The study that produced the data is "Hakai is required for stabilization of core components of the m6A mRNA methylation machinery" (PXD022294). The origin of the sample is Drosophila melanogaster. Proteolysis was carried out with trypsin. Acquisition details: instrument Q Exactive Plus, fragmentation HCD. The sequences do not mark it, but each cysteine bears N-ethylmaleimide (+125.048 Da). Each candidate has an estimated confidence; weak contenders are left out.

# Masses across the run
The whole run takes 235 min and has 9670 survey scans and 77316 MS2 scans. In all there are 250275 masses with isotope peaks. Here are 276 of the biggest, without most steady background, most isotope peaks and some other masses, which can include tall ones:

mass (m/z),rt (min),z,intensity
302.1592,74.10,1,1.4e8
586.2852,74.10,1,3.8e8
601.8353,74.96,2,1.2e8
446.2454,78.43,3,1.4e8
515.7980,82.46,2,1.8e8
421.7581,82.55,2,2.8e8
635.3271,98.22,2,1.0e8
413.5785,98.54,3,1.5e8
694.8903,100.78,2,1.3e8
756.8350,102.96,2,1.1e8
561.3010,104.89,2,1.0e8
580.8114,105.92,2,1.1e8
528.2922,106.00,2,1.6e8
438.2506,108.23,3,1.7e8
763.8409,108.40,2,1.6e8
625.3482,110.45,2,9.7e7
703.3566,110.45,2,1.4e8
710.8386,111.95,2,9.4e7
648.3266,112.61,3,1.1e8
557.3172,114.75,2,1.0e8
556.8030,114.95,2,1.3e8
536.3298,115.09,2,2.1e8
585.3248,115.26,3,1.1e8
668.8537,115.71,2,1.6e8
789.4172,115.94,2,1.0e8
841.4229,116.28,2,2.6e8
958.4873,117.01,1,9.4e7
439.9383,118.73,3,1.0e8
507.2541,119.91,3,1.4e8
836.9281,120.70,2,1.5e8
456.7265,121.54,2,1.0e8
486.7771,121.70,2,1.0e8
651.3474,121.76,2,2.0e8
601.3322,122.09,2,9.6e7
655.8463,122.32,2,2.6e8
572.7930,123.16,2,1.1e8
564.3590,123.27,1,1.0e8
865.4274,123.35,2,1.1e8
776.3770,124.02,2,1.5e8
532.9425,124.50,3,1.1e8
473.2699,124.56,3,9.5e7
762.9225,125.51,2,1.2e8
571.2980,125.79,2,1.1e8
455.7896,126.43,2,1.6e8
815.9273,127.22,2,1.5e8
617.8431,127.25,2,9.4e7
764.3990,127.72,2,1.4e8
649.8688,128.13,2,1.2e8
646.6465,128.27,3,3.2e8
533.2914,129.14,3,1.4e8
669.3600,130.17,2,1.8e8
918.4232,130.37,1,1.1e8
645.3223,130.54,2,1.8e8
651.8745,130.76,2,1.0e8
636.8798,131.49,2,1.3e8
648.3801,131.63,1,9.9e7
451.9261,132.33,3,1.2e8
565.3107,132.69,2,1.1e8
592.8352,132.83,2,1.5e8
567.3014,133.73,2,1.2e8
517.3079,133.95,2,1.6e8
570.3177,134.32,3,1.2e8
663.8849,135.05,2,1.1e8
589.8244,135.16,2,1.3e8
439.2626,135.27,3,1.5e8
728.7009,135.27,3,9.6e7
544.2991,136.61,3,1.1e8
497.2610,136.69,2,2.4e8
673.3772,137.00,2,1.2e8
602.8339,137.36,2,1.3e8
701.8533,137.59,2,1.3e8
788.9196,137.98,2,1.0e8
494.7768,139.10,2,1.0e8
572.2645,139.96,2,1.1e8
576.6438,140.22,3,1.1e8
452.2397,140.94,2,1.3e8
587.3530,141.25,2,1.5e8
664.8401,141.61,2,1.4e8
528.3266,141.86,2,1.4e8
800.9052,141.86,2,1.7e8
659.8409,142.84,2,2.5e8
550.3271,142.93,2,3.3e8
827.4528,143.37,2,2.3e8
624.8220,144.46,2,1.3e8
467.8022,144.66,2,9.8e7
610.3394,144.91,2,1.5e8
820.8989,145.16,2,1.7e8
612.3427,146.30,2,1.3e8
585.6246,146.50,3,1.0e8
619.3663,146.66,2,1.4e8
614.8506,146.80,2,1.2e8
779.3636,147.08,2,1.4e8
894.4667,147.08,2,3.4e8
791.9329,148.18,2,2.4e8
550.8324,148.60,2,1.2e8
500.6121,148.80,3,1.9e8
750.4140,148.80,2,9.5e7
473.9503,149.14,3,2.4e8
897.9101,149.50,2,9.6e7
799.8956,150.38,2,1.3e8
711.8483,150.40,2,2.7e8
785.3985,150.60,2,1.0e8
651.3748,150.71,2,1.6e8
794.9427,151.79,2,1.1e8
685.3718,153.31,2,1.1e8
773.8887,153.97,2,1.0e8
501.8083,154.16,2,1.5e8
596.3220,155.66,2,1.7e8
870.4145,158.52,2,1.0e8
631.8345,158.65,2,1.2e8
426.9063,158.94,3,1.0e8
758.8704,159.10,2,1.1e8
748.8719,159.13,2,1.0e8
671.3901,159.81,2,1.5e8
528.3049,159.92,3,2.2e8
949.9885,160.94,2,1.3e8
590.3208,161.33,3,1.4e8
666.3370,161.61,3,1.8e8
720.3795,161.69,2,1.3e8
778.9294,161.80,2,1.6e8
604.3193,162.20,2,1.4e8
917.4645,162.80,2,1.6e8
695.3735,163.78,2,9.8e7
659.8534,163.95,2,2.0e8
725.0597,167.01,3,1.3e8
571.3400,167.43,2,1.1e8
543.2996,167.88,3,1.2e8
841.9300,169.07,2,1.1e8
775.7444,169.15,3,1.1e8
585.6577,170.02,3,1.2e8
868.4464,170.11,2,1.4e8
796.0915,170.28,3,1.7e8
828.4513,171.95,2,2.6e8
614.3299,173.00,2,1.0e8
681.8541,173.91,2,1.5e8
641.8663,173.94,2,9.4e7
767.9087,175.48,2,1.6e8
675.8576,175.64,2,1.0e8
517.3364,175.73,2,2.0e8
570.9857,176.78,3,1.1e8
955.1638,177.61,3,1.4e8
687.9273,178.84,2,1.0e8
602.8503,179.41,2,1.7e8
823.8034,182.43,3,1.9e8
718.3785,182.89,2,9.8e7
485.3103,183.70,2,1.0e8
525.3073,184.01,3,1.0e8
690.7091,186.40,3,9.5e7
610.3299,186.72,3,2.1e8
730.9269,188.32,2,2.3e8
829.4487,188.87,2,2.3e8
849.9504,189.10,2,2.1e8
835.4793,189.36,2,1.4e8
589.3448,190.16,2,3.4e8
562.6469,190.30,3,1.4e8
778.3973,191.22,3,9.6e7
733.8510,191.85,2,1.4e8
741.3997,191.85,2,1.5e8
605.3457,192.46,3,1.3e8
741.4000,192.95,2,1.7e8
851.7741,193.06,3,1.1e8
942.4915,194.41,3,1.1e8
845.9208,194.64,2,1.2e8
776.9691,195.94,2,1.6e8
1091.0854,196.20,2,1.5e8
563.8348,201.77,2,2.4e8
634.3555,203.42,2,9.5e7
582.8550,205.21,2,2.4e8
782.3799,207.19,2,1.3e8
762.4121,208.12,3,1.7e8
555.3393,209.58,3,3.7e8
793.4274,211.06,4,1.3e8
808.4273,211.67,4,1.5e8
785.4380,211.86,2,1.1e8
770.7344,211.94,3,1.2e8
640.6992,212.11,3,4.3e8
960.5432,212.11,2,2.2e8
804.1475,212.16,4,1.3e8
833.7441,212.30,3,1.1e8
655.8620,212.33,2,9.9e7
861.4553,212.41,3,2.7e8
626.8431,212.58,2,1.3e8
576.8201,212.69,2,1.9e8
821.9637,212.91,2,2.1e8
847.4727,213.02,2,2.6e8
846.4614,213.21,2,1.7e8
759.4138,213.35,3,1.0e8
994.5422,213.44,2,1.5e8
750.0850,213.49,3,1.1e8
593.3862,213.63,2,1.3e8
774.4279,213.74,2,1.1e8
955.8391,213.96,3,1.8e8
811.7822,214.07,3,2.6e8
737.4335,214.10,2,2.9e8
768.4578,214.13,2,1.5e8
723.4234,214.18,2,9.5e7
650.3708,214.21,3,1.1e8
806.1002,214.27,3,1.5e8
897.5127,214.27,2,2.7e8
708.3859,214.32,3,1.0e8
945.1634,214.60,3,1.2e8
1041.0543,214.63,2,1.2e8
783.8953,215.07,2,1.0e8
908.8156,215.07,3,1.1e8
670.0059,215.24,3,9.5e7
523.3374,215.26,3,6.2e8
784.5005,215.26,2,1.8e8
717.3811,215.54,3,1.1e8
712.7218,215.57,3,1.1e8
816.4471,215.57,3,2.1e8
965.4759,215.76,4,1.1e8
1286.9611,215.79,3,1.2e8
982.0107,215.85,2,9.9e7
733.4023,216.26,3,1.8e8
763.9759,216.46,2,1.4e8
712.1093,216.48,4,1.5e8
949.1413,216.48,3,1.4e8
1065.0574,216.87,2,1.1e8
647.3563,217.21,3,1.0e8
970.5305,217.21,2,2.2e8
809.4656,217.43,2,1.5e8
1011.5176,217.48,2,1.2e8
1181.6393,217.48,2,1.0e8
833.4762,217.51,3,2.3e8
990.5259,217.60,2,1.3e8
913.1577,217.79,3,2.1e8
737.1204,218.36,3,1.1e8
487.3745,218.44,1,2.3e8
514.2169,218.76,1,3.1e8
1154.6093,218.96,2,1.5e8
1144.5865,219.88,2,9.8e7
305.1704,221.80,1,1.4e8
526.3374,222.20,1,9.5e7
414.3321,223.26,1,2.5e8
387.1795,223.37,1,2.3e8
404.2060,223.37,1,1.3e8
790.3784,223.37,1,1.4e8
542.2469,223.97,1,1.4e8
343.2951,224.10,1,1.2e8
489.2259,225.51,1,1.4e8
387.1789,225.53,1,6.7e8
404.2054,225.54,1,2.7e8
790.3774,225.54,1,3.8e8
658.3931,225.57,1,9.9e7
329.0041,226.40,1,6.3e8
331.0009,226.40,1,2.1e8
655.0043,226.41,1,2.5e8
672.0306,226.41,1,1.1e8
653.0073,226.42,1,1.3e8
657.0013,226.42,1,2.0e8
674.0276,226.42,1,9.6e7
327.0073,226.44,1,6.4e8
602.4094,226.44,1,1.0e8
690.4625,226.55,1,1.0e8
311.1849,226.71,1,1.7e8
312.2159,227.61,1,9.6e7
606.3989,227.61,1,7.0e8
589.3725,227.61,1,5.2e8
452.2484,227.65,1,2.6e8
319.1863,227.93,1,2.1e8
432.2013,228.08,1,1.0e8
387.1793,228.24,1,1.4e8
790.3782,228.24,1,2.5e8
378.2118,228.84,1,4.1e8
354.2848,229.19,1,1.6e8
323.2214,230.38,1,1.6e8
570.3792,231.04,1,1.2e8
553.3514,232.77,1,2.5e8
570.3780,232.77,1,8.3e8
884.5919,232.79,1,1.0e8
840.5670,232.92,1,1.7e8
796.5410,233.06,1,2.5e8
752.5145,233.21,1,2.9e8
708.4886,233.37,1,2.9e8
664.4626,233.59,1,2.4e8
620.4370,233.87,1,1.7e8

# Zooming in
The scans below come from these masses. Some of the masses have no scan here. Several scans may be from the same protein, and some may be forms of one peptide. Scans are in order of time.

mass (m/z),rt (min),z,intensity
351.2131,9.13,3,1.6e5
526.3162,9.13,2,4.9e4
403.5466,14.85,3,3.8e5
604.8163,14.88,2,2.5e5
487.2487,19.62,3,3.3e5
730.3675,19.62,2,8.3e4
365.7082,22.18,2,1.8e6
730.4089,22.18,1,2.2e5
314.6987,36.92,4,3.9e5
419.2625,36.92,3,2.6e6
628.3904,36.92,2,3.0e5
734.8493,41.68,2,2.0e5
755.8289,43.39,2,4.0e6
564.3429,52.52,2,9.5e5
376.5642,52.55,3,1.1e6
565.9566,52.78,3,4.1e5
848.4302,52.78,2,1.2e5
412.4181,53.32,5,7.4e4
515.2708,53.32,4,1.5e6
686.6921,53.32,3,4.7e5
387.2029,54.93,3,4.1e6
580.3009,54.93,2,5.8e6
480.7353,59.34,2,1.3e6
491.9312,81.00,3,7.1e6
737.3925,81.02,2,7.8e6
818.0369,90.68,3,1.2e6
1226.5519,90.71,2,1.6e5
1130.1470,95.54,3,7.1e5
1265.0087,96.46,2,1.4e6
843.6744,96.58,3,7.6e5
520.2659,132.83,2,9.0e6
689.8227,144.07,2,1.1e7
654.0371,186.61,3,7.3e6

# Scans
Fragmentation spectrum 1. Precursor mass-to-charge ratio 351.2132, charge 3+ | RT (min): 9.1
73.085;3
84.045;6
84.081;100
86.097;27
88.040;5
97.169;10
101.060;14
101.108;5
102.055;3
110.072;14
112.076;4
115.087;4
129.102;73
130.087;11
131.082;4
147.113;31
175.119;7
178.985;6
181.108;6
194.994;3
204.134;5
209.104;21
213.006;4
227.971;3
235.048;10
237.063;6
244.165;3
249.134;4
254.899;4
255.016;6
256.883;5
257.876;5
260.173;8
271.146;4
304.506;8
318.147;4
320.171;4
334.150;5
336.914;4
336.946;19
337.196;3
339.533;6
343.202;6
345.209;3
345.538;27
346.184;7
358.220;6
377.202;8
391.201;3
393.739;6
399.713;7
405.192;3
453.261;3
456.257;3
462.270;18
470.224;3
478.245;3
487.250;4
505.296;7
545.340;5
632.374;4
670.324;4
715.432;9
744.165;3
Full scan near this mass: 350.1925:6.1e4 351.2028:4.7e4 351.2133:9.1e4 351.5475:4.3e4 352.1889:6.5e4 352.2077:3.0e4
Possible identities:
  KHAPIKTEK (confidence 0.90)
Matched peaks: 84.081 = imm K-NH3, 129.102 = y1-H2O, 147.113 = y1, 86.097 = imm L/I, 345.538 = precursor-NH3³⁺, 462.270 = y8²⁺, 110.072 = imm H, 130.087 = y1-NH3, 715.432 = y6, 377.202 = y3, 505.296 = y4, 358.220 = y6²⁺, 393.739 = y7²⁺, 84.045 = imm E-H2O, 101.108 = a1, 249.134 = b2-NH3, 320.171 = b3-NH3, 337.196 = b3, 345.209 = precursor-H2O³⁺, 453.261 = b8²⁺, 102.055 = imm E

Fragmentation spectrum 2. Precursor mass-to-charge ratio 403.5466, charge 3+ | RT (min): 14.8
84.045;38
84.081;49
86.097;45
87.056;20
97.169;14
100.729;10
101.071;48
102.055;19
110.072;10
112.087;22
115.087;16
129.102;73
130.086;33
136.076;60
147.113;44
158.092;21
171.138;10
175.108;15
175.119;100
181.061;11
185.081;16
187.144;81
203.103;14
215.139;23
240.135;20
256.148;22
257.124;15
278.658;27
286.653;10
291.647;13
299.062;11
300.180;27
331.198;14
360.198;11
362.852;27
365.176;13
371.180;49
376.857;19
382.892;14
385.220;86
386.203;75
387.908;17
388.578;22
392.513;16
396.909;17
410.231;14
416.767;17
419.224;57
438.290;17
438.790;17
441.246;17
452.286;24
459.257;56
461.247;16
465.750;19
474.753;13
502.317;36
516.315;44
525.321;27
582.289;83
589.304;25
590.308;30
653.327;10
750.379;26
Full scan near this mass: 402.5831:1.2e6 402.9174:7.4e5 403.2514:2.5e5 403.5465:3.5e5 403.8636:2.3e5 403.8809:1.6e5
Possible identities:
  TTKQPAYGSQK (confidence 0.99)
Matched peaks: 582.289 = y5, 129.102 = y1-H2O, 136.076 = imm Y, 419.224 = y4, 459.257 = b4, 84.081 = imm K-NH3, 101.071 = imm Q, 147.113 = y1, 84.045 = imm Q-NH3, 130.086 = y1-NH3, 278.658 = b5²⁺, 750.379 = y7, 441.246 = b4-H2O, 175.108 = a2, 203.103 = b2, 331.198 = b3, 291.647 = y5²⁺, 653.327 = y6

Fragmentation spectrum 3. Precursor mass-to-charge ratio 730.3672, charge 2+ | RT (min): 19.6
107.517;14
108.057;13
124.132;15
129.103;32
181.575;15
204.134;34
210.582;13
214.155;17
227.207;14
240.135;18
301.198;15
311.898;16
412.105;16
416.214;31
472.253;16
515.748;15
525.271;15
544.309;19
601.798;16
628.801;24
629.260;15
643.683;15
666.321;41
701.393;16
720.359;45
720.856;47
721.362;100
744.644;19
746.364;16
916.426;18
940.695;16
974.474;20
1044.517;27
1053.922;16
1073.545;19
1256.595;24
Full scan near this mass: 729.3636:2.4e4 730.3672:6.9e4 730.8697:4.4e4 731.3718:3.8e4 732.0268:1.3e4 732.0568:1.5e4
Possible identities:
  KEEVVESDKPDGK (confidence 0.99)
Matched peaks: 721.362 = precursor-H2O²⁺, 666.321 = y12²⁺, 204.134 = y2, 129.103 = y1-H2O, 416.214 = y4, 1044.517 = b9, 1256.595 = b11, 628.801 = b11²⁺, 974.474 = y9, 544.309 = y5, 1073.545 = y10, 916.426 = b8, 240.135 = b2-H2O, 746.364 = y7, 601.798 = y11²⁺

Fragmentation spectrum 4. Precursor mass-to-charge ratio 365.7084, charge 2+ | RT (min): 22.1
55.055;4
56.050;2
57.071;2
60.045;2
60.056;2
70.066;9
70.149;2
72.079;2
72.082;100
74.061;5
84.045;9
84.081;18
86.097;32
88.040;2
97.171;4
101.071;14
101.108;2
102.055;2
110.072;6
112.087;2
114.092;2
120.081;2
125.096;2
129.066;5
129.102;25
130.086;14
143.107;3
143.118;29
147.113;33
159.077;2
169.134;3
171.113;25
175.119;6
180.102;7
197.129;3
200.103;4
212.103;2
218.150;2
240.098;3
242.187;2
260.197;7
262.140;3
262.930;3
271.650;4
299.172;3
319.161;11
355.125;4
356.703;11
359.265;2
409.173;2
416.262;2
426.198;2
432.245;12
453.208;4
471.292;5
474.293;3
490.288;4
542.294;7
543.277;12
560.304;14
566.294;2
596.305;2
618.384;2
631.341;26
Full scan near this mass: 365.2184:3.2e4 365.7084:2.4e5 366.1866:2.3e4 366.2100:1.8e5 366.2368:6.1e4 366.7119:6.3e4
Possible identities:
  VAQLGDK (confidence 0.99)
Matched peaks: 72.082 = imm V, 147.113 = y1, 86.097 = imm L/I, 143.118 = a2, 631.341 = y6, 129.102 = y1-H2O, 171.113 = b2, 84.081 = imm K-NH3, 130.086 = y1-NH3, 560.304 = y5, 101.071 = imm Q, 543.277 = y5-NH3, 432.245 = y4, 356.703 = precursor-H2O²⁺, 319.161 = y3, 84.045 = imm Q-NH3, 542.294 = y5-H2O, 271.650 = y5-H2O²⁺, 200.103 = internal AQ, 299.172 = b3, 262.140 = y2, 101.108 = imm K, 566.294 = b6-H2O, 88.040 = imm D

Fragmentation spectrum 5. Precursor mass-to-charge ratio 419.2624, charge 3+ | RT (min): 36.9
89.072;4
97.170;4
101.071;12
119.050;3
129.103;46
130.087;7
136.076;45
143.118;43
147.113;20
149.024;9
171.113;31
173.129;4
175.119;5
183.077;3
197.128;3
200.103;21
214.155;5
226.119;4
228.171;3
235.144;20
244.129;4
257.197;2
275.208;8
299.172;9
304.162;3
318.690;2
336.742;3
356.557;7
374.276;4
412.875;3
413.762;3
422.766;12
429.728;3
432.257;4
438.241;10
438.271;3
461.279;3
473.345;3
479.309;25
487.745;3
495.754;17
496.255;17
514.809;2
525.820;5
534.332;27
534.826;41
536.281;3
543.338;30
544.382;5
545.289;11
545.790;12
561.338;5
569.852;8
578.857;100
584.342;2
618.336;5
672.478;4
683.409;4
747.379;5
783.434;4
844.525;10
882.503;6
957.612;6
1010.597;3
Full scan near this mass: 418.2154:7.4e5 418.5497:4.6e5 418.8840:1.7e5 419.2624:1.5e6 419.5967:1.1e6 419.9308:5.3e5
Relative to scan 4, this peptide measures about 525.36 Da heavier. The peaks in common include scan 4's b2, b3 and y1. Moved by the same mass: that scan's y3 to 844.525 (y8 here), y4 to 957.612 (y9 here).
Possible identities:
  VAQLGDKAVVKK (confidence 0.99)
Matched peaks: 578.857 = y11²⁺, 129.103 = y1-H2O, 143.118 = a2, 534.826 = y10-NH3²⁺, 171.113 = b2, 543.338 = y10²⁺, 534.332 = y10-H2O²⁺, 479.309 = y9²⁺, 200.103 = internal AQ, 147.113 = y1, 101.071 = imm Q, 422.766 = y8²⁺, 844.525 = y8, 299.172 = b3, 569.852 = y11-H2O²⁺, 275.208 = y2, 130.087 = y1-NH3, 957.612 = y9, 882.503 = b9, 544.382 = y5, 374.276 = y3, 783.434 = b8, 672.478 = y6, 244.129 = internal DK, 473.345 = y4, 228.171 = internal VK, 336.742 = y6²⁺, 413.762 = y8-H2O²⁺, 257.197 = y2-H2O

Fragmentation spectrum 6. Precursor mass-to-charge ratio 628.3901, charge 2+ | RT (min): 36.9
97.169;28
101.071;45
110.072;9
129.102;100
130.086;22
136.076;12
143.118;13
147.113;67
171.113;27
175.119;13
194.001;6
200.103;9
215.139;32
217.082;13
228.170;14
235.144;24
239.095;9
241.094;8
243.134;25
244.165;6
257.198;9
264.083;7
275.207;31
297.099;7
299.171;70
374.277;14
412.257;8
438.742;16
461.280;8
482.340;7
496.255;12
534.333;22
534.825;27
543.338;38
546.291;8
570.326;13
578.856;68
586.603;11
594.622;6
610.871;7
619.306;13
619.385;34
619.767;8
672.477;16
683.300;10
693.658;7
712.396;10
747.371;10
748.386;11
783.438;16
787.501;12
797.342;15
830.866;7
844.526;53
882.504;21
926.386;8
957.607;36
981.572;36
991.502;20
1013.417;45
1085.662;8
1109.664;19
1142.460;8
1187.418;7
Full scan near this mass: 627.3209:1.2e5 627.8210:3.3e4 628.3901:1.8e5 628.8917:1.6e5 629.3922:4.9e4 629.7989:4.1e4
Same neutral mass as scan 5, at another charge and at about the same time. The peaks in common include that scan's y1, y2, y3, y6, y8, y9, y10²⁺ and y11²⁺.
Possible identities:
  VAQLGDKAVVKK (confidence 0.99)
Matched peaks: 129.102 = y1-H2O, 299.171 = b3, 578.856 = y11²⁺, 147.113 = y1, 844.526 = y8, 101.071 = imm Q, 543.338 = y10²⁺, 957.607 = y9, 981.572 = b10, 619.385 = precursor-H2O²⁺, 275.207 = y2, 171.113 = b2, 534.825 = y10-NH3²⁺, 130.086 = y1-NH3, 534.333 = y10-H2O²⁺, 882.504 = b9, 1109.664 = b11, 672.477 = y6, 783.438 = b8, 228.170 = internal VK, 374.277 = y3, 143.118 = a2, 787.501 = y7, 712.396 = b7, 200.103 = internal AQ, 257.198 = y2-H2O, 1085.662 = y10, 412.257 = b4

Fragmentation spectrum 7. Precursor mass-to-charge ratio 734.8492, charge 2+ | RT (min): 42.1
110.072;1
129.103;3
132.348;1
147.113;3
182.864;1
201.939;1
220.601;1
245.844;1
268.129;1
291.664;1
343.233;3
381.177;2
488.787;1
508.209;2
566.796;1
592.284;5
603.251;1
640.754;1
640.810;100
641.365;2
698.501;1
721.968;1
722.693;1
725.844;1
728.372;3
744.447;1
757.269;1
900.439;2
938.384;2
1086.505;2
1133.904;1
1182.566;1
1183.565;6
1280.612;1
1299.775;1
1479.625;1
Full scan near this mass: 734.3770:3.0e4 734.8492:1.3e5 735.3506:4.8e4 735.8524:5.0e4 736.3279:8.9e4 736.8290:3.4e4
Possible identities:
  STPPADGENQEPVK (confidence 0.90)
Matched peaks: 640.810 = y12²⁺, 1183.565 = y11, 592.284 = y11²⁺, 343.233 = y3, 129.103 = y1-H2O, 147.113 = y1, 381.177 = internal PPAD, 900.439 = y8, 1086.505 = y10, 1280.612 = y12, 725.844 = precursor-H2O²⁺, 268.129 = b3-H2O

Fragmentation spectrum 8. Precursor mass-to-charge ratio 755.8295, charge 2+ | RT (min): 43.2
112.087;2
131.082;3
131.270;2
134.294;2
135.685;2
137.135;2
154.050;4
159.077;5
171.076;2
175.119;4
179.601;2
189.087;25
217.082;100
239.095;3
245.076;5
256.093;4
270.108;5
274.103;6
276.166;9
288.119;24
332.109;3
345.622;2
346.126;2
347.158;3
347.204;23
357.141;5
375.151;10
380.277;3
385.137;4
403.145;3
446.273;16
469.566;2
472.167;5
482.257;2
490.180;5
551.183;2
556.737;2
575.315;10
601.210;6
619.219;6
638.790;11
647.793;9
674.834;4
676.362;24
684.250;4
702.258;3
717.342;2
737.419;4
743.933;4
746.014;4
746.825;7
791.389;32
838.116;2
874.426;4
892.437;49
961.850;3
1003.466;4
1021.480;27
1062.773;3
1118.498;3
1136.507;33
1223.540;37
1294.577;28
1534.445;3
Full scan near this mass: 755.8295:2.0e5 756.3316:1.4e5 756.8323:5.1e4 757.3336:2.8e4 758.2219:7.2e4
Possible identities:
  SEASDETDTEVATR (confidence 0.99)
Matched peaks: 217.082 = b2, 892.437 = y8, 1223.540 = y11, 1136.507 = y10, 791.389 = y7, 1294.577 = y12, 1021.480 = y9, 189.087 = a2, 288.119 = b3, 676.362 = y6, 347.204 = y3, 446.273 = y4, 638.790 = y12-H2O²⁺, 575.315 = y5, 375.151 = b4, 647.793 = y12²⁺, 276.166 = y2, 746.825 = precursor-H2O²⁺, 601.210 = b6-H2O, 274.103 = internal ASD, 619.219 = b6, 357.141 = b4-H2O, 270.108 = b3-H2O, 245.076 = internal DE, 490.180 = b5, 472.167 = b5-H2O, 159.077 = internal AS, 874.426 = y8-H2O, 256.093 = internal ASD-H2O, 1003.466 = y9-H2O, 175.119 = y1, 332.109 = internal SDE, 1118.498 = y10-H2O, 403.145 = internal EASD, 347.158 = a4, 702.258 = b7-H2O, 131.082 = internal AS-CO, 346.126 = internal DET, 112.087 = imm R-NH3

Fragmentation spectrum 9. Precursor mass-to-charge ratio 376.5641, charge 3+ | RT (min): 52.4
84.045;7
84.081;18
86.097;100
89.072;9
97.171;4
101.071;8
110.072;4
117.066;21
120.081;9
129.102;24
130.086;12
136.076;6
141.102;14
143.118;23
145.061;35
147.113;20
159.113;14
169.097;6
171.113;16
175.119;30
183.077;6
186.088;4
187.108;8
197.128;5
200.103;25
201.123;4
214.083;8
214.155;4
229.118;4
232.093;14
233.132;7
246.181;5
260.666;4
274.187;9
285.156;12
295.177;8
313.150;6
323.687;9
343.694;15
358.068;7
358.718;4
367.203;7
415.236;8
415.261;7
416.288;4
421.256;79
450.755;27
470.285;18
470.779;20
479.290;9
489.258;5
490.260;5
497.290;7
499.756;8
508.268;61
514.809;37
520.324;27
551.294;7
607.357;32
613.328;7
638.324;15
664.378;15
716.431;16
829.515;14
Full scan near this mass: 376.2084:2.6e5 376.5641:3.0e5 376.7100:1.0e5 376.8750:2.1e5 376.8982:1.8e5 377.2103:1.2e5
Against scan 5, this peptide measures about 128.09 Da lighter. The peaks in common include scan 5's b2 and y1. Shifted by that mass, divided by the ion's charge: that scan's y3 to 246.181 (y2 here), y5 to 416.288 (y4 here), y8 to 716.431 (y7 here), y8²⁺ to 358.718 (y7²⁺ here), y9 to 829.515 (y8 here).
Possible identities:
  VAQLGDKAVVK (confidence 0.99)
Matched peaks: 86.097 = imm L/I, 514.809 = y10²⁺, 129.102 = y1-H2O, 143.118 = a2, 147.113 = y1, 470.779 = y9-NH3²⁺, 84.081 = imm K-NH3, 470.285 = y9-H2O²⁺, 171.113 = b2, 716.431 = y7, 829.515 = y8, 130.086 = y1-NH3, 479.290 = y9²⁺, 101.071 = imm Q, 415.261 = y8²⁺, 84.045 = imm Q-NH3, 246.181 = y2, 358.718 = y7²⁺, 416.288 = y4

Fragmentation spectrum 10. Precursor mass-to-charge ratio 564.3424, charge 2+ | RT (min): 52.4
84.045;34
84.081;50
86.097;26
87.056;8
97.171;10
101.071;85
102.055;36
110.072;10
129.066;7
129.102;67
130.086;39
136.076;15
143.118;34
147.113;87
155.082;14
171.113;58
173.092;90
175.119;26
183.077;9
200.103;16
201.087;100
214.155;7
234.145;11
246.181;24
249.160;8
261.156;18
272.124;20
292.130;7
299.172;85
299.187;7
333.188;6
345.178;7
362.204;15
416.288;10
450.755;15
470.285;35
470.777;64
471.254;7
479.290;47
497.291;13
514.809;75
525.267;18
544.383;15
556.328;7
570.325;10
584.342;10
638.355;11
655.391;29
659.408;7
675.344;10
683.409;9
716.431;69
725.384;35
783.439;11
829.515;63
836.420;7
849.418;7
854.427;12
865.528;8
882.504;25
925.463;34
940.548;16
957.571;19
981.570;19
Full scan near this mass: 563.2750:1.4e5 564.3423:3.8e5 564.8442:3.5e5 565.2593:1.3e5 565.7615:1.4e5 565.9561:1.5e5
The same neutral mass as scan 9, in a different charge state and at about the same time. The peaks in common include scan 9's b2, y1, y2, y4, y7, y8, y9²⁺ and y10²⁺.
Possible identities:
  VAQLGDKAVVK (confidence 0.99)
Matched peaks: 147.113 = y1, 101.071 = imm Q, 299.172 = b3, 514.809 = y10²⁺, 716.431 = y7, 129.102 = y1-H2O, 470.777 = y9-NH3²⁺, 829.515 = y8, 171.113 = b2, 84.081 = imm K-NH3, 479.290 = y9²⁺, 130.086 = y1-NH3, 470.285 = y9-H2O²⁺, 143.118 = a2, 84.045 = imm Q-NH3, 86.097 = imm L/I, 882.504 = b9, 246.181 = y2, 957.571 = y9, 981.570 = b10, 200.103 = internal AQ, 940.548 = y9-NH3, 544.383 = y5, 783.439 = b8, 416.288 = y4, 659.408 = y6

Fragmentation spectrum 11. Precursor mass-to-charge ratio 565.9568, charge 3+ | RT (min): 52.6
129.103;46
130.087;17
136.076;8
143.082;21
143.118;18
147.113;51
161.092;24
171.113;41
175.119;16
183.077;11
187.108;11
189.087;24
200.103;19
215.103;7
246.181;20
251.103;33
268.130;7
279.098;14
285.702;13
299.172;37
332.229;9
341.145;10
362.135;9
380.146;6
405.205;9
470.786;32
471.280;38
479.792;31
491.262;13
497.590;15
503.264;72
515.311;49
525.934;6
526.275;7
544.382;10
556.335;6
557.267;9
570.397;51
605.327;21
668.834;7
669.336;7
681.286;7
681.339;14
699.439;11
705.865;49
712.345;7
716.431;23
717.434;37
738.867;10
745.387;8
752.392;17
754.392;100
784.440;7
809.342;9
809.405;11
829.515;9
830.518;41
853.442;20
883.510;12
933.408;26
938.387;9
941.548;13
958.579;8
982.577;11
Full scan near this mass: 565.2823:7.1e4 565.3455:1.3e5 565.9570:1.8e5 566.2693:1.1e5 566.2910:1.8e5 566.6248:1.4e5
Compared with scan 7, this peptide measures about 227.16 Da heavier. Recurring here: scan 7's y1. Moved by the same mass, divided by the ion's charge: that scan's y3 to 570.397 (y5 here), y11²⁺ to 705.865 (y13²⁺ here), y12²⁺ to 754.392 (y14²⁺ here).
Possible identities:
  STPPADGENQEPVKVK (confidence 0.90)
Matched peaks: 754.392 = y14²⁺, 503.264 = y14³⁺, 570.397 = y5, 147.113 = y1, 705.865 = y13²⁺, 129.103 = y1-H2O, 471.280 = y8²⁺, 161.092 = a2, 189.087 = b2, 246.181 = y2, 130.087 = y1-NH3, 285.702 = y5²⁺, 941.548 = y8, 699.439 = y6, 341.145 = internal PADG, 745.387 = y14-H2O²⁺, 268.130 = b3-H2O

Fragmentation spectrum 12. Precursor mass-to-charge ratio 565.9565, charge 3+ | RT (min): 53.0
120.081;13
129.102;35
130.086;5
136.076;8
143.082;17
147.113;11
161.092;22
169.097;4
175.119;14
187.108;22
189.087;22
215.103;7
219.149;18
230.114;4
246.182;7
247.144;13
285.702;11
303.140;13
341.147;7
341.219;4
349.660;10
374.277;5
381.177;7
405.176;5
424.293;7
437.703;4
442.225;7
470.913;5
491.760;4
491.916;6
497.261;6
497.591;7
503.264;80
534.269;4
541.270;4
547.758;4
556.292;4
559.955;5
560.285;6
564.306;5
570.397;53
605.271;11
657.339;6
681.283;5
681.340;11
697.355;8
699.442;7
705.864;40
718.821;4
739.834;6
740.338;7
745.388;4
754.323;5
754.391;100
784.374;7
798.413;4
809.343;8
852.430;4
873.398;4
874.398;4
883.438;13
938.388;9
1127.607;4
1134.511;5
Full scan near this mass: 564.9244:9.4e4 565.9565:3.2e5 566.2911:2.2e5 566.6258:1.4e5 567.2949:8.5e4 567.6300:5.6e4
Same precursor as scan 11 and at about the same time. Shared peaks include that scan's y1, y2, y5, y5²⁺, y6, y13²⁺, y14²⁺ and y14³⁺.
Possible identities:
  STPPADGENQEPVKVK (confidence 0.99)
Matched peaks: 754.391 = y14²⁺, 503.264 = y14³⁺, 570.397 = y5, 705.864 = y13²⁺, 129.102 = y1-H2O, 189.087 = b2, 161.092 = a2, 285.702 = y5²⁺, 147.113 = y1, 697.355 = y13-NH3²⁺, 381.177 = internal PPAD, 699.442 = y6, 424.293 = internal PVKV, 246.182 = y2, 341.147 = internal PADG, 560.285 = precursor-NH3³⁺, 657.339 = y12²⁺, 130.086 = y1-NH3, 374.277 = y3, 559.955 = precursor-H2O³⁺, 470.913 = y13³⁺, 564.306 = y10²⁺, 169.097 = internal PA, 745.388 = y14-H2O²⁺, 341.219 = y6-H2O²⁺, 1127.607 = y10

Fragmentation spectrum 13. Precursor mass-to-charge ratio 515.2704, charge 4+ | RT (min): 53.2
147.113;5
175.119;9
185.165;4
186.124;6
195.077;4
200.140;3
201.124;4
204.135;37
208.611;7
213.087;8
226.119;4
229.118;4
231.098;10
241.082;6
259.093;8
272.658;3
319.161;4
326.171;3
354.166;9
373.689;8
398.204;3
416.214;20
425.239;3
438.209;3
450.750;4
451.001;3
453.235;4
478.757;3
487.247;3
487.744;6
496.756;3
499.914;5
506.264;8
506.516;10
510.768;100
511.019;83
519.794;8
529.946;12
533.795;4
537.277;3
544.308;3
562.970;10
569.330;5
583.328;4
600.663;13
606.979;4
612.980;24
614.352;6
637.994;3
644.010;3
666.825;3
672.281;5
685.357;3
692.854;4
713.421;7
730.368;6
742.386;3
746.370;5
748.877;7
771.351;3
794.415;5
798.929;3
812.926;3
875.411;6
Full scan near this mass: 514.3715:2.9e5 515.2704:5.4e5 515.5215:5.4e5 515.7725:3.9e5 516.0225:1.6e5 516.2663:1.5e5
Relative to scan 3, the neutral mass is about 598.33 Da heavier. The peaks in common include scan 3's y2, y4, y5 and y7.
Possible identities:
  EEIVKKEEVVESDKPDGK (confidence 0.99)
Matched peaks: 510.768 = precursor-H2O⁴⁺, 511.019 = precursor-NH3⁴⁺, 204.135 = y2, 416.214 = y4, 600.663 = y16³⁺, 529.946 = y14³⁺, 231.098 = a2, 562.970 = y15³⁺, 354.166 = b3-H2O, 213.087 = internal PD, 373.689 = y7²⁺, 259.093 = b2, 748.877 = b13-H2O²⁺, 208.611 = y4²⁺, 241.082 = b2-H2O, 730.368 = y13²⁺, 487.744 = y9²⁺, 875.411 = y8, 186.124 = y2-H2O, 746.370 = y7, 147.113 = y1, 794.415 = y14²⁺, 533.795 = b9-H2O²⁺, 583.328 = b10-H2O²⁺, 453.235 = b4-H2O, 229.118 = internal EV, 319.161 = y3, 201.124 = internal EV-CO, 450.750 = y16⁴⁺, 544.308 = y5, 451.001 = y16⁴⁺ 13C, 487.247 = y13³⁺, 438.209 = y8²⁺, 637.994 = b17³⁺, 272.658 = y5²⁺, 398.204 = y4-H2O, 537.277 = y10²⁺, 812.926 = b14-H2O²⁺

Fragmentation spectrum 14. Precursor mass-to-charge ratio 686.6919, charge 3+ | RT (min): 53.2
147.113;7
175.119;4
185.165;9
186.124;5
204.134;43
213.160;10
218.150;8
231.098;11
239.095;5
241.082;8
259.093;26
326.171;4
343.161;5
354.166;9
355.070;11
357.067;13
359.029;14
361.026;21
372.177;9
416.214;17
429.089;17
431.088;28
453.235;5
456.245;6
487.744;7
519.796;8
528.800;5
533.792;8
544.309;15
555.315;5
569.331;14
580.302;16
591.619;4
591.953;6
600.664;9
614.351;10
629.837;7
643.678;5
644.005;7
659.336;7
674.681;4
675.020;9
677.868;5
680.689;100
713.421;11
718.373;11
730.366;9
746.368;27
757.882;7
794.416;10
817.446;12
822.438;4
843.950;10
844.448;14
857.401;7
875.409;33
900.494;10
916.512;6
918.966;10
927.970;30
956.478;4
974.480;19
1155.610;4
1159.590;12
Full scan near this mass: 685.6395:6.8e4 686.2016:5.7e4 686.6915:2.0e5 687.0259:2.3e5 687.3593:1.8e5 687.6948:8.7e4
The same neutral mass as scan 13, at another charge and at about the same time. Recurring here: that scan's y4, y5, y7, y8, y9²⁺, y13²⁺, y14²⁺ and y16³⁺.
Possible identities:
  EEIVKKEEVVESDKPDGK (confidence 0.99)
Matched peaks: 680.689 = precursor-H2O³⁺, 204.134 = y2, 875.409 = y8, 927.970 = b16²⁺, 746.368 = y7, 259.093 = b2, 974.480 = y9, 416.214 = y4, 544.309 = y5, 844.448 = y15²⁺ 13C, 231.098 = a2, 794.416 = y14²⁺, 900.494 = y16²⁺, 843.950 = y15²⁺, 918.966 = b16-H2O²⁺, 213.160 = internal IV, 354.166 = b3-H2O, 372.177 = b3, 185.165 = internal IV-CO, 730.366 = y13²⁺, 600.664 = y16³⁺, 533.792 = b9-H2O²⁺, 241.082 = b2-H2O, 757.882 = b13²⁺, 857.401 = y8-H2O, 487.744 = y9²⁺, 659.336 = y6, 147.113 = y1, 186.124 = y2-H2O, 643.678 = y17³⁺, 453.235 = b4-H2O, 956.478 = b17²⁺

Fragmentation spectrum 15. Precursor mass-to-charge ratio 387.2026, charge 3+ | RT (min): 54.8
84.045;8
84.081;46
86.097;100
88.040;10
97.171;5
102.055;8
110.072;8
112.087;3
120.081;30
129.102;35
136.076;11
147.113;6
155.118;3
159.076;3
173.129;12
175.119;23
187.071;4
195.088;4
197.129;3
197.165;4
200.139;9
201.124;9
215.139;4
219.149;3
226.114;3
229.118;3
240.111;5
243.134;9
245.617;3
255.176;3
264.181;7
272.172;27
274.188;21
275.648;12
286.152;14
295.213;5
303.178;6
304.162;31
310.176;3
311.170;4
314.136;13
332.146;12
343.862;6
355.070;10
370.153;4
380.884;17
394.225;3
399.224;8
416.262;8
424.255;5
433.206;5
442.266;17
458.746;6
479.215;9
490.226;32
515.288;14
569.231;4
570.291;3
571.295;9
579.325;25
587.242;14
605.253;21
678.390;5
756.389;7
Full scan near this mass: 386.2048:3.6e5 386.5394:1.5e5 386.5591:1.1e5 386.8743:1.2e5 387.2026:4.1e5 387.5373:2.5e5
Possible identities:
  AKLEIDGEER (confidence 0.99)
Matched peaks: 86.097 = imm L/I, 84.081 = imm K-NH3, 490.226 = y4, 304.162 = y2, 175.119 = y1, 605.253 = y5, 442.266 = b4, 286.152 = y2-H2O, 587.242 = y5-H2O, 88.040 = imm D, 200.139 = b2, 84.045 = imm E-H2O, 102.055 = imm E, 424.255 = b4-H2O, 433.206 = y3, 295.213 = b3-H2O, 245.617 = y4²⁺, 112.087 = imm R-NH3

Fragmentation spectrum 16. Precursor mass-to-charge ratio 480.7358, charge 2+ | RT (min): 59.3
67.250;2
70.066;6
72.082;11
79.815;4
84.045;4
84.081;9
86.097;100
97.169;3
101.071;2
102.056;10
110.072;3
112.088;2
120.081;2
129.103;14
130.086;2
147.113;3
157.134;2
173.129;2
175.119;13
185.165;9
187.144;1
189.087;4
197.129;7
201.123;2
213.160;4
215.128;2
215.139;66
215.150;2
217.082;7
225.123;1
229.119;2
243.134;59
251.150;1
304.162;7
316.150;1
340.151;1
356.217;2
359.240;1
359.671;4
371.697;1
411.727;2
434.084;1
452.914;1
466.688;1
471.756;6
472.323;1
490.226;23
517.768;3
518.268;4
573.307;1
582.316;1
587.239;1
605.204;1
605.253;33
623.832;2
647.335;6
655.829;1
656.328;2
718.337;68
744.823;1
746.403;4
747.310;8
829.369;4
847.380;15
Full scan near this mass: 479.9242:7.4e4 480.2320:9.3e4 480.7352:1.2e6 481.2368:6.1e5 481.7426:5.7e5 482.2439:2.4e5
Compared with scan 15, this peptide measures about 199.13 Da lighter. The peaks in common include that scan's y1, y2, y4 and y5. Moved by the same mass: scan 15's b4 to 243.134 (b2 here).
Possible identities:
  LEIDGEER (confidence 0.99)
Matched peaks: 86.097 = imm L/I, 718.337 = y6, 215.139 = a2, 243.134 = b2, 605.253 = y5, 490.226 = y4, 847.380 = y7, 175.119 = y1, 102.056 = imm E, 304.162 = y2, 84.045 = imm E-H2O, 359.671 = y6²⁺, 829.369 = y7-H2O, 201.123 = internal ID-CO, 112.088 = imm R-NH3, 229.119 = internal ID, 356.217 = b3, 587.239 = y5-H2O, 225.123 = b2-H2O

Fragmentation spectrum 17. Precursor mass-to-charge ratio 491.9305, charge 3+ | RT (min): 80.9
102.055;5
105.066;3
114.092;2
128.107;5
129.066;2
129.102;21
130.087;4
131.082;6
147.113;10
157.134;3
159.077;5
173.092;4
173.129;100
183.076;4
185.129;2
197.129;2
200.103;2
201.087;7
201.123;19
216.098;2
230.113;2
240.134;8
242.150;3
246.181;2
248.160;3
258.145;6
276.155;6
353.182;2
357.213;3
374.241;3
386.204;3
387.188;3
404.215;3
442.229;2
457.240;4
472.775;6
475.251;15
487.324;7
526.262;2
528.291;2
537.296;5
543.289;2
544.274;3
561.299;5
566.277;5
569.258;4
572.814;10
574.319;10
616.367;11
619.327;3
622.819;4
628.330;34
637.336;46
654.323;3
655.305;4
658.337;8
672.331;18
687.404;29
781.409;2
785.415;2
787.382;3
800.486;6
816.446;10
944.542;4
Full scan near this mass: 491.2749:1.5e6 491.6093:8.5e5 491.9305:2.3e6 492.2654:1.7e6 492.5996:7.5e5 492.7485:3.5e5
Possible identities:
  SIEAEKELVAQEK (confidence 0.99)
Matched peaks: 173.129 = a2, 637.336 = y11²⁺, 628.330 = y11-H2O²⁺, 687.404 = y6, 129.102 = y1-H2O, 201.123 = b2, 475.251 = y4, 816.446 = y7, 574.319 = y5, 572.814 = y10²⁺, 147.113 = y1, 658.337 = b6, 201.087 = internal EA, 472.775 = y8²⁺, 258.145 = y2-H2O, 276.155 = y2, 102.055 = imm E, 537.296 = y9²⁺, 183.076 = internal EA-H2O, 457.240 = y4-H2O, 944.542 = y8, 173.092 = internal EA-CO, 130.087 = y1-NH3, 387.188 = y3-NH3, 386.204 = y3-H2O, 404.215 = y3, 787.382 = b7, 442.229 = b8-NH3²⁺, 528.291 = y9-H2O²⁺, 200.103 = internal AQ

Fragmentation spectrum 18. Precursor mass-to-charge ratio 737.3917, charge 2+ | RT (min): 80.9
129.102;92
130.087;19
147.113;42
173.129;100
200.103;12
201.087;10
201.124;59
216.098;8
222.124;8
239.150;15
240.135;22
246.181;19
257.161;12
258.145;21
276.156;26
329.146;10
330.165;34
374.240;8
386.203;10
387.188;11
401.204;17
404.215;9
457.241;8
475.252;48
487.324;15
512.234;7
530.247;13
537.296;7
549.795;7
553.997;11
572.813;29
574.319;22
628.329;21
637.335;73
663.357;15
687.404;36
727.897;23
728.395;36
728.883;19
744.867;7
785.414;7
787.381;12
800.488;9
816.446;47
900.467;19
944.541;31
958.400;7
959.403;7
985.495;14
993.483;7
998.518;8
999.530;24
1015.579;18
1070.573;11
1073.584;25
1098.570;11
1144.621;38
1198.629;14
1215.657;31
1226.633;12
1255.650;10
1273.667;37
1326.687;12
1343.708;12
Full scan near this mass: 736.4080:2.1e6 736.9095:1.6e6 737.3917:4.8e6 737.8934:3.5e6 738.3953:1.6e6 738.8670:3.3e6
Same neutral mass as scan 17, in a different charge state and at about the same time. Shared peaks include that scan's y4, y5, y6, y7, y8, y9²⁺, y10²⁺ and y11²⁺.
Possible identities:
  SIEAEKELVAQEK (confidence 0.99)
Matched peaks: 173.129 = a2, 129.102 = y1-H2O, 637.335 = y11²⁺, 201.124 = b2, 475.252 = y4, 816.446 = y7, 147.113 = y1, 1144.621 = y10, 1273.667 = y11, 687.404 = y6, 728.395 = precursor-H2O²⁺, 330.165 = b3, 944.541 = y8, 572.813 = y10²⁺, 276.156 = y2, 1073.584 = y9, 999.530 = b9, 574.319 = y5, 628.329 = y11-H2O²⁺, 258.145 = y2-H2O, 900.467 = b8, 130.087 = y1-NH3, 728.883 = precursor-NH3²⁺, 401.204 = b4, 1198.629 = b11, 530.247 = b5, 200.103 = internal AQ, 787.381 = b7, 1070.573 = b10, 387.188 = y3-NH3, 1255.650 = y11-H2O, 201.087 = internal EA, 386.203 = y3-H2O, 329.146 = internal AQE, 404.215 = y3, 457.241 = y4-H2O, 537.296 = y9²⁺, 512.234 = b5-H2O
Looks chimeric with: KQAESQIAELQVK (2+), giving 246.181 = y2, 257.161 = b2, 374.240 = y3, 487.324 = y4, 785.414 = b7, 800.488 = y7, 985.495 = b9, 1015.579 = y9, 1215.657 = y11, 1226.633 = b11

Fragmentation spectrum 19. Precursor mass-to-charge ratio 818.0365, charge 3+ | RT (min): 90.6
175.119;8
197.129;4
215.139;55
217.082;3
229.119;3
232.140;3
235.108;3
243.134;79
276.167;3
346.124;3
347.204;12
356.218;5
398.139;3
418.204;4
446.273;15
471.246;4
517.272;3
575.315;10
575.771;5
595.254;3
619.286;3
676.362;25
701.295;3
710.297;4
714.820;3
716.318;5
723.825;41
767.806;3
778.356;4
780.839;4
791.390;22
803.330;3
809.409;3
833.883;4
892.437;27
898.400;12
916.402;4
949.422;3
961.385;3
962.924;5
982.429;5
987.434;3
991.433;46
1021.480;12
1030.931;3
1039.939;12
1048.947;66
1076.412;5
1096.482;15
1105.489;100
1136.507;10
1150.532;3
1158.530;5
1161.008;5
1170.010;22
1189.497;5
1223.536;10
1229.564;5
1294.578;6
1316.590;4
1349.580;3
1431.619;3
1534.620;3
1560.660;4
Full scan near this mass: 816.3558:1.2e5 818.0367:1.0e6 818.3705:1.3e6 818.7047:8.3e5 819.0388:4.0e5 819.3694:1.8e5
Compared with scan 8, the neutral mass is about 941.44 Da heavier. Shared peaks include that scan's y5, y6, y7, y8, y9, y10, y11 and y12. Shifted by that mass: that scan's b2 to 1158.530 (b10 here), b3 to 1229.564 (b11 here), b4 to 1316.590 (b12 here), b5 to 1431.619 (b13 here), b6 to 1560.660 (b14 here).
Possible identities:
  LEIDGEERSEASDETDTEVATR (confidence 0.99)
Matched peaks: 1105.489 = y20²⁺, 243.134 = b2, 1048.947 = y19²⁺, 215.139 = a2, 991.433 = y18²⁺, 892.437 = y8, 676.362 = y6, 1170.010 = y21²⁺, 791.390 = y7, 446.273 = y4, 1096.482 = y20-H2O²⁺, 1021.480 = y9, 898.400 = y16²⁺, 1039.939 = y19-H2O²⁺, 347.204 = y3, 1223.536 = y11, 1136.507 = y10, 575.315 = y5, 175.119 = y1, 1294.578 = y12, 1229.564 = b11, 982.429 = y18-H2O²⁺, 716.318 = b13²⁺, 962.924 = y17²⁺, 1161.008 = y21-H2O²⁺, 356.218 = b3, 1158.530 = b10, 780.839 = b14²⁺, 833.883 = y15²⁺, 471.246 = b4, 1316.590 = b12, 1560.660 = b14, 229.119 = internal ID, 1431.619 = b13, 276.167 = y2, 217.082 = internal SE, 346.124 = internal DET

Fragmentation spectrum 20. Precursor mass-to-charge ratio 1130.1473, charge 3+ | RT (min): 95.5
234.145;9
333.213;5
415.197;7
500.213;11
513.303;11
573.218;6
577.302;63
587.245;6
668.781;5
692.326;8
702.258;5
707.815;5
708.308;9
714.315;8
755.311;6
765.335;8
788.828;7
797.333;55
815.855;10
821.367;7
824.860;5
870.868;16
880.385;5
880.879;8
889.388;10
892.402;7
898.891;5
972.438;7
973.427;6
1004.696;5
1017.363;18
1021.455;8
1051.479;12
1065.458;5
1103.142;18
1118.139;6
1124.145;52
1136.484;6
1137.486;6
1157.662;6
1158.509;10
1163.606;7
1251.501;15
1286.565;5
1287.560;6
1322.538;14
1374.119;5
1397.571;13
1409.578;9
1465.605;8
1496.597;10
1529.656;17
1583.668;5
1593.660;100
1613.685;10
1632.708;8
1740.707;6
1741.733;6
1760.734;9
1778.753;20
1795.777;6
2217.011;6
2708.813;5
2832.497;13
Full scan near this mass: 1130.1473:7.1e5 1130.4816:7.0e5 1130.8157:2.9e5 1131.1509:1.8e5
Possible identities:
  QPAYGSQKEGEQEESFPSSADDEAEDPM(ox)VSK (confidence 0.90)
Matched peaks: 1593.660 = y15, 577.302 = y5, 797.333 = y15²⁺, 1124.145 = precursor-H2O³⁺, 1778.753 = b16-NH3, 1529.656 = y15-CH4SO, 870.868 = y16²⁺, 1251.501 = y11, 1322.538 = y12, 1397.571 = b26-H2O²⁺, 500.213 = b5-NH3, 513.303 = y5-CH4SO, 1496.597 = y14, 889.388 = b16-H2O²⁺, 1158.509 = b11-NH3, 815.855 = b15-H2O²⁺, 1409.578 = y13, 708.308 = b13-NH3²⁺, 234.145 = y2, 1021.455 = y9, 692.326 = y6, 765.335 = y15-CH4SO²⁺, 714.315 = b7-H2O, 788.828 = y15-NH3²⁺, 972.438 = b9-NH3, 892.402 = y8, 821.367 = y7, 587.245 = b6-NH3, 1795.777 = b16, 1740.707 = y16, 1137.486 = y10 13C, 573.218 = internal PSSADD, 1287.560 = b12-NH3 13C, 1136.484 = y10, 1286.565 = b12-NH3, 707.815 = b13-H2O²⁺, 333.213 = y3, 824.860 = b15²⁺

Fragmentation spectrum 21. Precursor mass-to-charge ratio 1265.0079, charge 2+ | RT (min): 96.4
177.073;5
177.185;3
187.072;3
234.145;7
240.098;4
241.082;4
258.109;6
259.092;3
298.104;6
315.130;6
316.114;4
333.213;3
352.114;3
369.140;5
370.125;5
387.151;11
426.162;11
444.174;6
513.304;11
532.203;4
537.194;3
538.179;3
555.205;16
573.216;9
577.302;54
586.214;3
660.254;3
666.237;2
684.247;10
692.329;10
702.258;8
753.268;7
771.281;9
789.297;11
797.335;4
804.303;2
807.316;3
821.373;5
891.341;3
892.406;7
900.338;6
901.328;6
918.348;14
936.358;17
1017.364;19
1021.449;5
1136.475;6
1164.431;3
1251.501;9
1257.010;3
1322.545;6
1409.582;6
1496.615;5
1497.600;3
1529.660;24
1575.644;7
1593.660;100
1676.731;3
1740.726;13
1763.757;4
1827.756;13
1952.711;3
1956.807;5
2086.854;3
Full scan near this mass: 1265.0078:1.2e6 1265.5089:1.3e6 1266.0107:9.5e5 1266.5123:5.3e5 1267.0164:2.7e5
Compared with scan 20, this peptide measures about 859.42 Da lighter. Shared peaks include scan 20's y10, y11, y12, y13, y14, y15, y15²⁺ and y16. Moved by the same mass: that scan's b16 to 936.358 (b8 here).
Possible identities:
  EGEQEESFPSSADDEAEDPM(ox)VSK (confidence 0.99)
Matched peaks: 1593.660 = y15, 577.302 = y5, 1529.660 = y15-CH4SO, 936.358 = b8, 555.205 = b5-H2O, 918.348 = b8-H2O, 1827.756 = y17, 1740.726 = y16, 789.297 = b7, 387.151 = internal EQE, 513.304 = y5-CH4SO, 426.162 = b4-H2O, 692.329 = y6, 684.247 = b6-H2O, 573.216 = b5, 771.281 = b7-H2O, 1251.501 = y11, 702.258 = b6, 234.145 = y2, 1575.644 = y15-H2O, 892.406 = y8, 1322.545 = y12, 258.109 = internal EQ, 444.174 = b4, 298.104 = b3-H2O, 1409.582 = y13, 1136.475 = y10, 315.130 = internal GEQ, 369.140 = internal EQE-H2O, 821.373 = y7, 1496.615 = y14, 1021.449 = y9, 1956.807 = y18, 241.082 = internal EE-H2O, 240.098 = internal EQ-H2O, 1763.757 = y17-CH4SO, 316.114 = b3, 797.335 = y15²⁺, 187.072 = b2, 333.213 = y3, 259.092 = internal EE, 1676.731 = y16-CH4SO, 1952.711 = b18

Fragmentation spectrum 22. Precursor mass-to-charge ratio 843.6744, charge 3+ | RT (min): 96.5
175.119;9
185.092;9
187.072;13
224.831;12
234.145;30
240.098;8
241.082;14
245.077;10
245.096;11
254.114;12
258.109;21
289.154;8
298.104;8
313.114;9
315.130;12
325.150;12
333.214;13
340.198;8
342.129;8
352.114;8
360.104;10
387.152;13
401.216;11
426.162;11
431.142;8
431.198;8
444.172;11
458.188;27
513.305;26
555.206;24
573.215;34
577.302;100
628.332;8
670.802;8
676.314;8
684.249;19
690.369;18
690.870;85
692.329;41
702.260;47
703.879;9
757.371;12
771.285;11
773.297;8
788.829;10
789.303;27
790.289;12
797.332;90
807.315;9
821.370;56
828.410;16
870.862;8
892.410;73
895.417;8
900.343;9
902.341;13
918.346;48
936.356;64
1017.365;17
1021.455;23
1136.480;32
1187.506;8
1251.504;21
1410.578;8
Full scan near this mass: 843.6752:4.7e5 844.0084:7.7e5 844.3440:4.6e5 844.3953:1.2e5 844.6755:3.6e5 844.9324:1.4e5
The same neutral mass as scan 21, at another charge and at about the same time. Recurring here: scan 21's y5, y6, y7, y8, y9, y10, y11 and y15²⁺.
Possible identities:
  EGEQEESFPSSADDEAEDPM(ox)VSK (confidence 0.99)
Matched peaks: 577.302 = y5, 797.332 = y15²⁺, 892.410 = y8, 936.356 = b8, 821.370 = y7, 918.346 = b8-H2O, 702.260 = b6, 692.329 = y6, 573.215 = b5, 1136.480 = y10, 234.145 = y2, 458.188 = internal PSSAD, 513.305 = y5-CH4SO, 555.206 = b5-H2O, 1021.455 = y9, 1251.504 = y11, 258.109 = internal EQ, 684.249 = b6-H2O, 828.410 = y8-CH4SO, 333.214 = y3, 187.072 = b2, 387.152 = internal EQE, 757.371 = y7-CH4SO, 315.130 = internal GEQ, 444.172 = b4, 245.096 = internal PM(ox), 771.285 = b7-H2O, 426.162 = b4-H2O, 360.104 = internal DDE, 245.077 = internal DE, 185.092 = internal PS, 870.862 = y16²⁺, 431.198 = internal PM(ox)VS, 298.104 = b3-H2O, 1187.506 = y11-CH4SO, 342.129 = internal EDP, 240.098 = internal EQ-H2O, 289.154 = y5²⁺, 431.142 = internal ADDE, 628.332 = y6-CH4SO

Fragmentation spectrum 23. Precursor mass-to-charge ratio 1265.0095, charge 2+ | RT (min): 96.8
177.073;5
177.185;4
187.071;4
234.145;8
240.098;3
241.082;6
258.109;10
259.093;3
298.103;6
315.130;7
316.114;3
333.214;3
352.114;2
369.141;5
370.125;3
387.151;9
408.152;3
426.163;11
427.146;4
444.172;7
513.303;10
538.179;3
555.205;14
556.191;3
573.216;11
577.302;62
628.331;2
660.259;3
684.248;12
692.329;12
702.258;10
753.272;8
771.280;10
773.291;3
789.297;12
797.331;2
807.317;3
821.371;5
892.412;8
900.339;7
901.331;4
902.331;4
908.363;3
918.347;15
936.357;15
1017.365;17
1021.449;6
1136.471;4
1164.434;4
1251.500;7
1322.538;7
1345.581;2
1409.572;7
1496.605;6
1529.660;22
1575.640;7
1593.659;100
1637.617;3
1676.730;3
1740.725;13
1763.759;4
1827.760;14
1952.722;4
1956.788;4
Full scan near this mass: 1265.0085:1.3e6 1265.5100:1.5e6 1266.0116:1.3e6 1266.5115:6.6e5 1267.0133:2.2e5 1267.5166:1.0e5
Same neutral mass as scan 22, in a different charge state and at about the same time. Recurring here: scan 22's y5, y6, y7, y8, y9, y10, y11 and y15²⁺.
Possible identities:
  EGEQEESFPSSADDEAEDPM(ox)VSK (confidence 0.99)
Matched peaks: 1593.659 = y15, 577.302 = y5, 1529.660 = y15-CH4SO, 936.357 = b8, 918.347 = b8-H2O, 1827.760 = y17, 555.205 = b5-H2O, 1740.725 = y16, 789.297 = b7, 692.329 = y6, 684.248 = b6-H2O, 573.216 = b5, 426.163 = b4-H2O, 702.258 = b6, 258.109 = internal EQ, 513.303 = y5-CH4SO, 771.280 = b7-H2O, 387.151 = internal EQE, 892.412 = y8, 234.145 = y2, 1251.500 = y11, 444.172 = b4, 1322.538 = y12, 315.130 = internal GEQ, 1409.572 = y13, 1575.640 = y15-H2O, 298.103 = b3-H2O, 241.082 = internal EE-H2O, 1021.449 = y9, 1496.605 = y14, 821.371 = y7, 369.141 = internal EQE-H2O, 1136.471 = y10, 1956.788 = y18, 1952.722 = b18, 187.071 = b2, 427.146 = b4-NH3, 1763.759 = y17-CH4SO, 908.363 = a8, 556.191 = b5-NH3, 333.214 = y3, 316.114 = b3, 1676.730 = y16-CH4SO, 240.098 = internal EQ-H2O, 1637.617 = b15, 259.093 = internal EE, 628.331 = y6-CH4SO, 797.331 = y15²⁺, 1345.581 = y13-CH4SO

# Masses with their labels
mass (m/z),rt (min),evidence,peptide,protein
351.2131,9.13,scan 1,KHAPIKTEK,PPP4R2r
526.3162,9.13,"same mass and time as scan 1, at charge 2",KHAPIKTEK,PPP4R2r
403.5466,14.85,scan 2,TTKQPAYGSQK,PPP4R2r
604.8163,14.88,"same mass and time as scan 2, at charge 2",TTKQPAYGSQK,PPP4R2r
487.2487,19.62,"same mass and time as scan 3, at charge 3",KEEVVESDKPDGK,PPP4R2r
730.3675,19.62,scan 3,KEEVVESDKPDGK,PPP4R2r
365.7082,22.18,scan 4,VAQLGDK,PPP4R2r
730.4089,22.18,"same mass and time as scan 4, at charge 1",VAQLGDK,PPP4R2r
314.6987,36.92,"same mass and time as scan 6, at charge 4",VAQLGDKAVVKK,PPP4R2r
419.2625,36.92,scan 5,VAQLGDKAVVKK,PPP4R2r
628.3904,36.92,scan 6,VAQLGDKAVVKK,PPP4R2r
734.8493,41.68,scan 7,STPPADGENQEPVK,PPP4R2r
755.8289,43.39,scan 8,SEASDETDTEVATR,PPP4R2r
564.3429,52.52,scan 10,VAQLGDKAVVK,PPP4R2r
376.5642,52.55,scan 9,VAQLGDKAVVK,PPP4R2r
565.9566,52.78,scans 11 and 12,STPPADGENQEPVKVK,PPP4R2r
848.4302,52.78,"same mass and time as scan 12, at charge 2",STPPADGENQEPVKVK,PPP4R2r
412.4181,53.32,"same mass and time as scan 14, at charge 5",EEIVKKEEVVESDKPDGK,PPP4R2r
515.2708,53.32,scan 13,EEIVKKEEVVESDKPDGK,PPP4R2r
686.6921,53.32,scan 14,EEIVKKEEVVESDKPDGK,PPP4R2r
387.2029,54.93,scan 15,AKLEIDGEER,PPP4R2r
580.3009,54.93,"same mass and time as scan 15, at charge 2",AKLEIDGEER,PPP4R2r
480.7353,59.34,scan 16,LEIDGEER,PPP4R2r
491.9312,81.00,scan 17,SIEAEKELVAQEK,PPP4R2r
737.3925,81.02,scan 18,SIEAEKELVAQEK,PPP4R2r
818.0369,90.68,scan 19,LEIDGEERSEASDETDTEVATR,PPP4R2r
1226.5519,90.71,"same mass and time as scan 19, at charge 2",LEIDGEERSEASDETDTEVATR,PPP4R2r
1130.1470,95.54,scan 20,QPAYGSQKEGEQEESFPSSADDEAEDPM(ox)VSK,PPP4R2r
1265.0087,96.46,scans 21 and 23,EGEQEESFPSSADDEAEDPM(ox)VSK,PPP4R2r
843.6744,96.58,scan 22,EGEQEESFPSSADDEAEDPM(ox)VSK,PPP4R2r
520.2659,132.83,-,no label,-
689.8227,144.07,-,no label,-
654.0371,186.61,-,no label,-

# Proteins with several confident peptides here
- Scans 1, 2, 3, 4, 5, 6, 7, 8, 9, 10, 11, 12, 13, 14, 15, 16, 17, 18, 19, 20, 21, 22 and 23: 16 peptides of Serine/threonine-protein phosphatase 4 regulatory subunit 2 (PPP4R2r, Q9W2U4). These scans cover residues 213-236, 275-321, 335-380 and 389-397 of its 609 residues.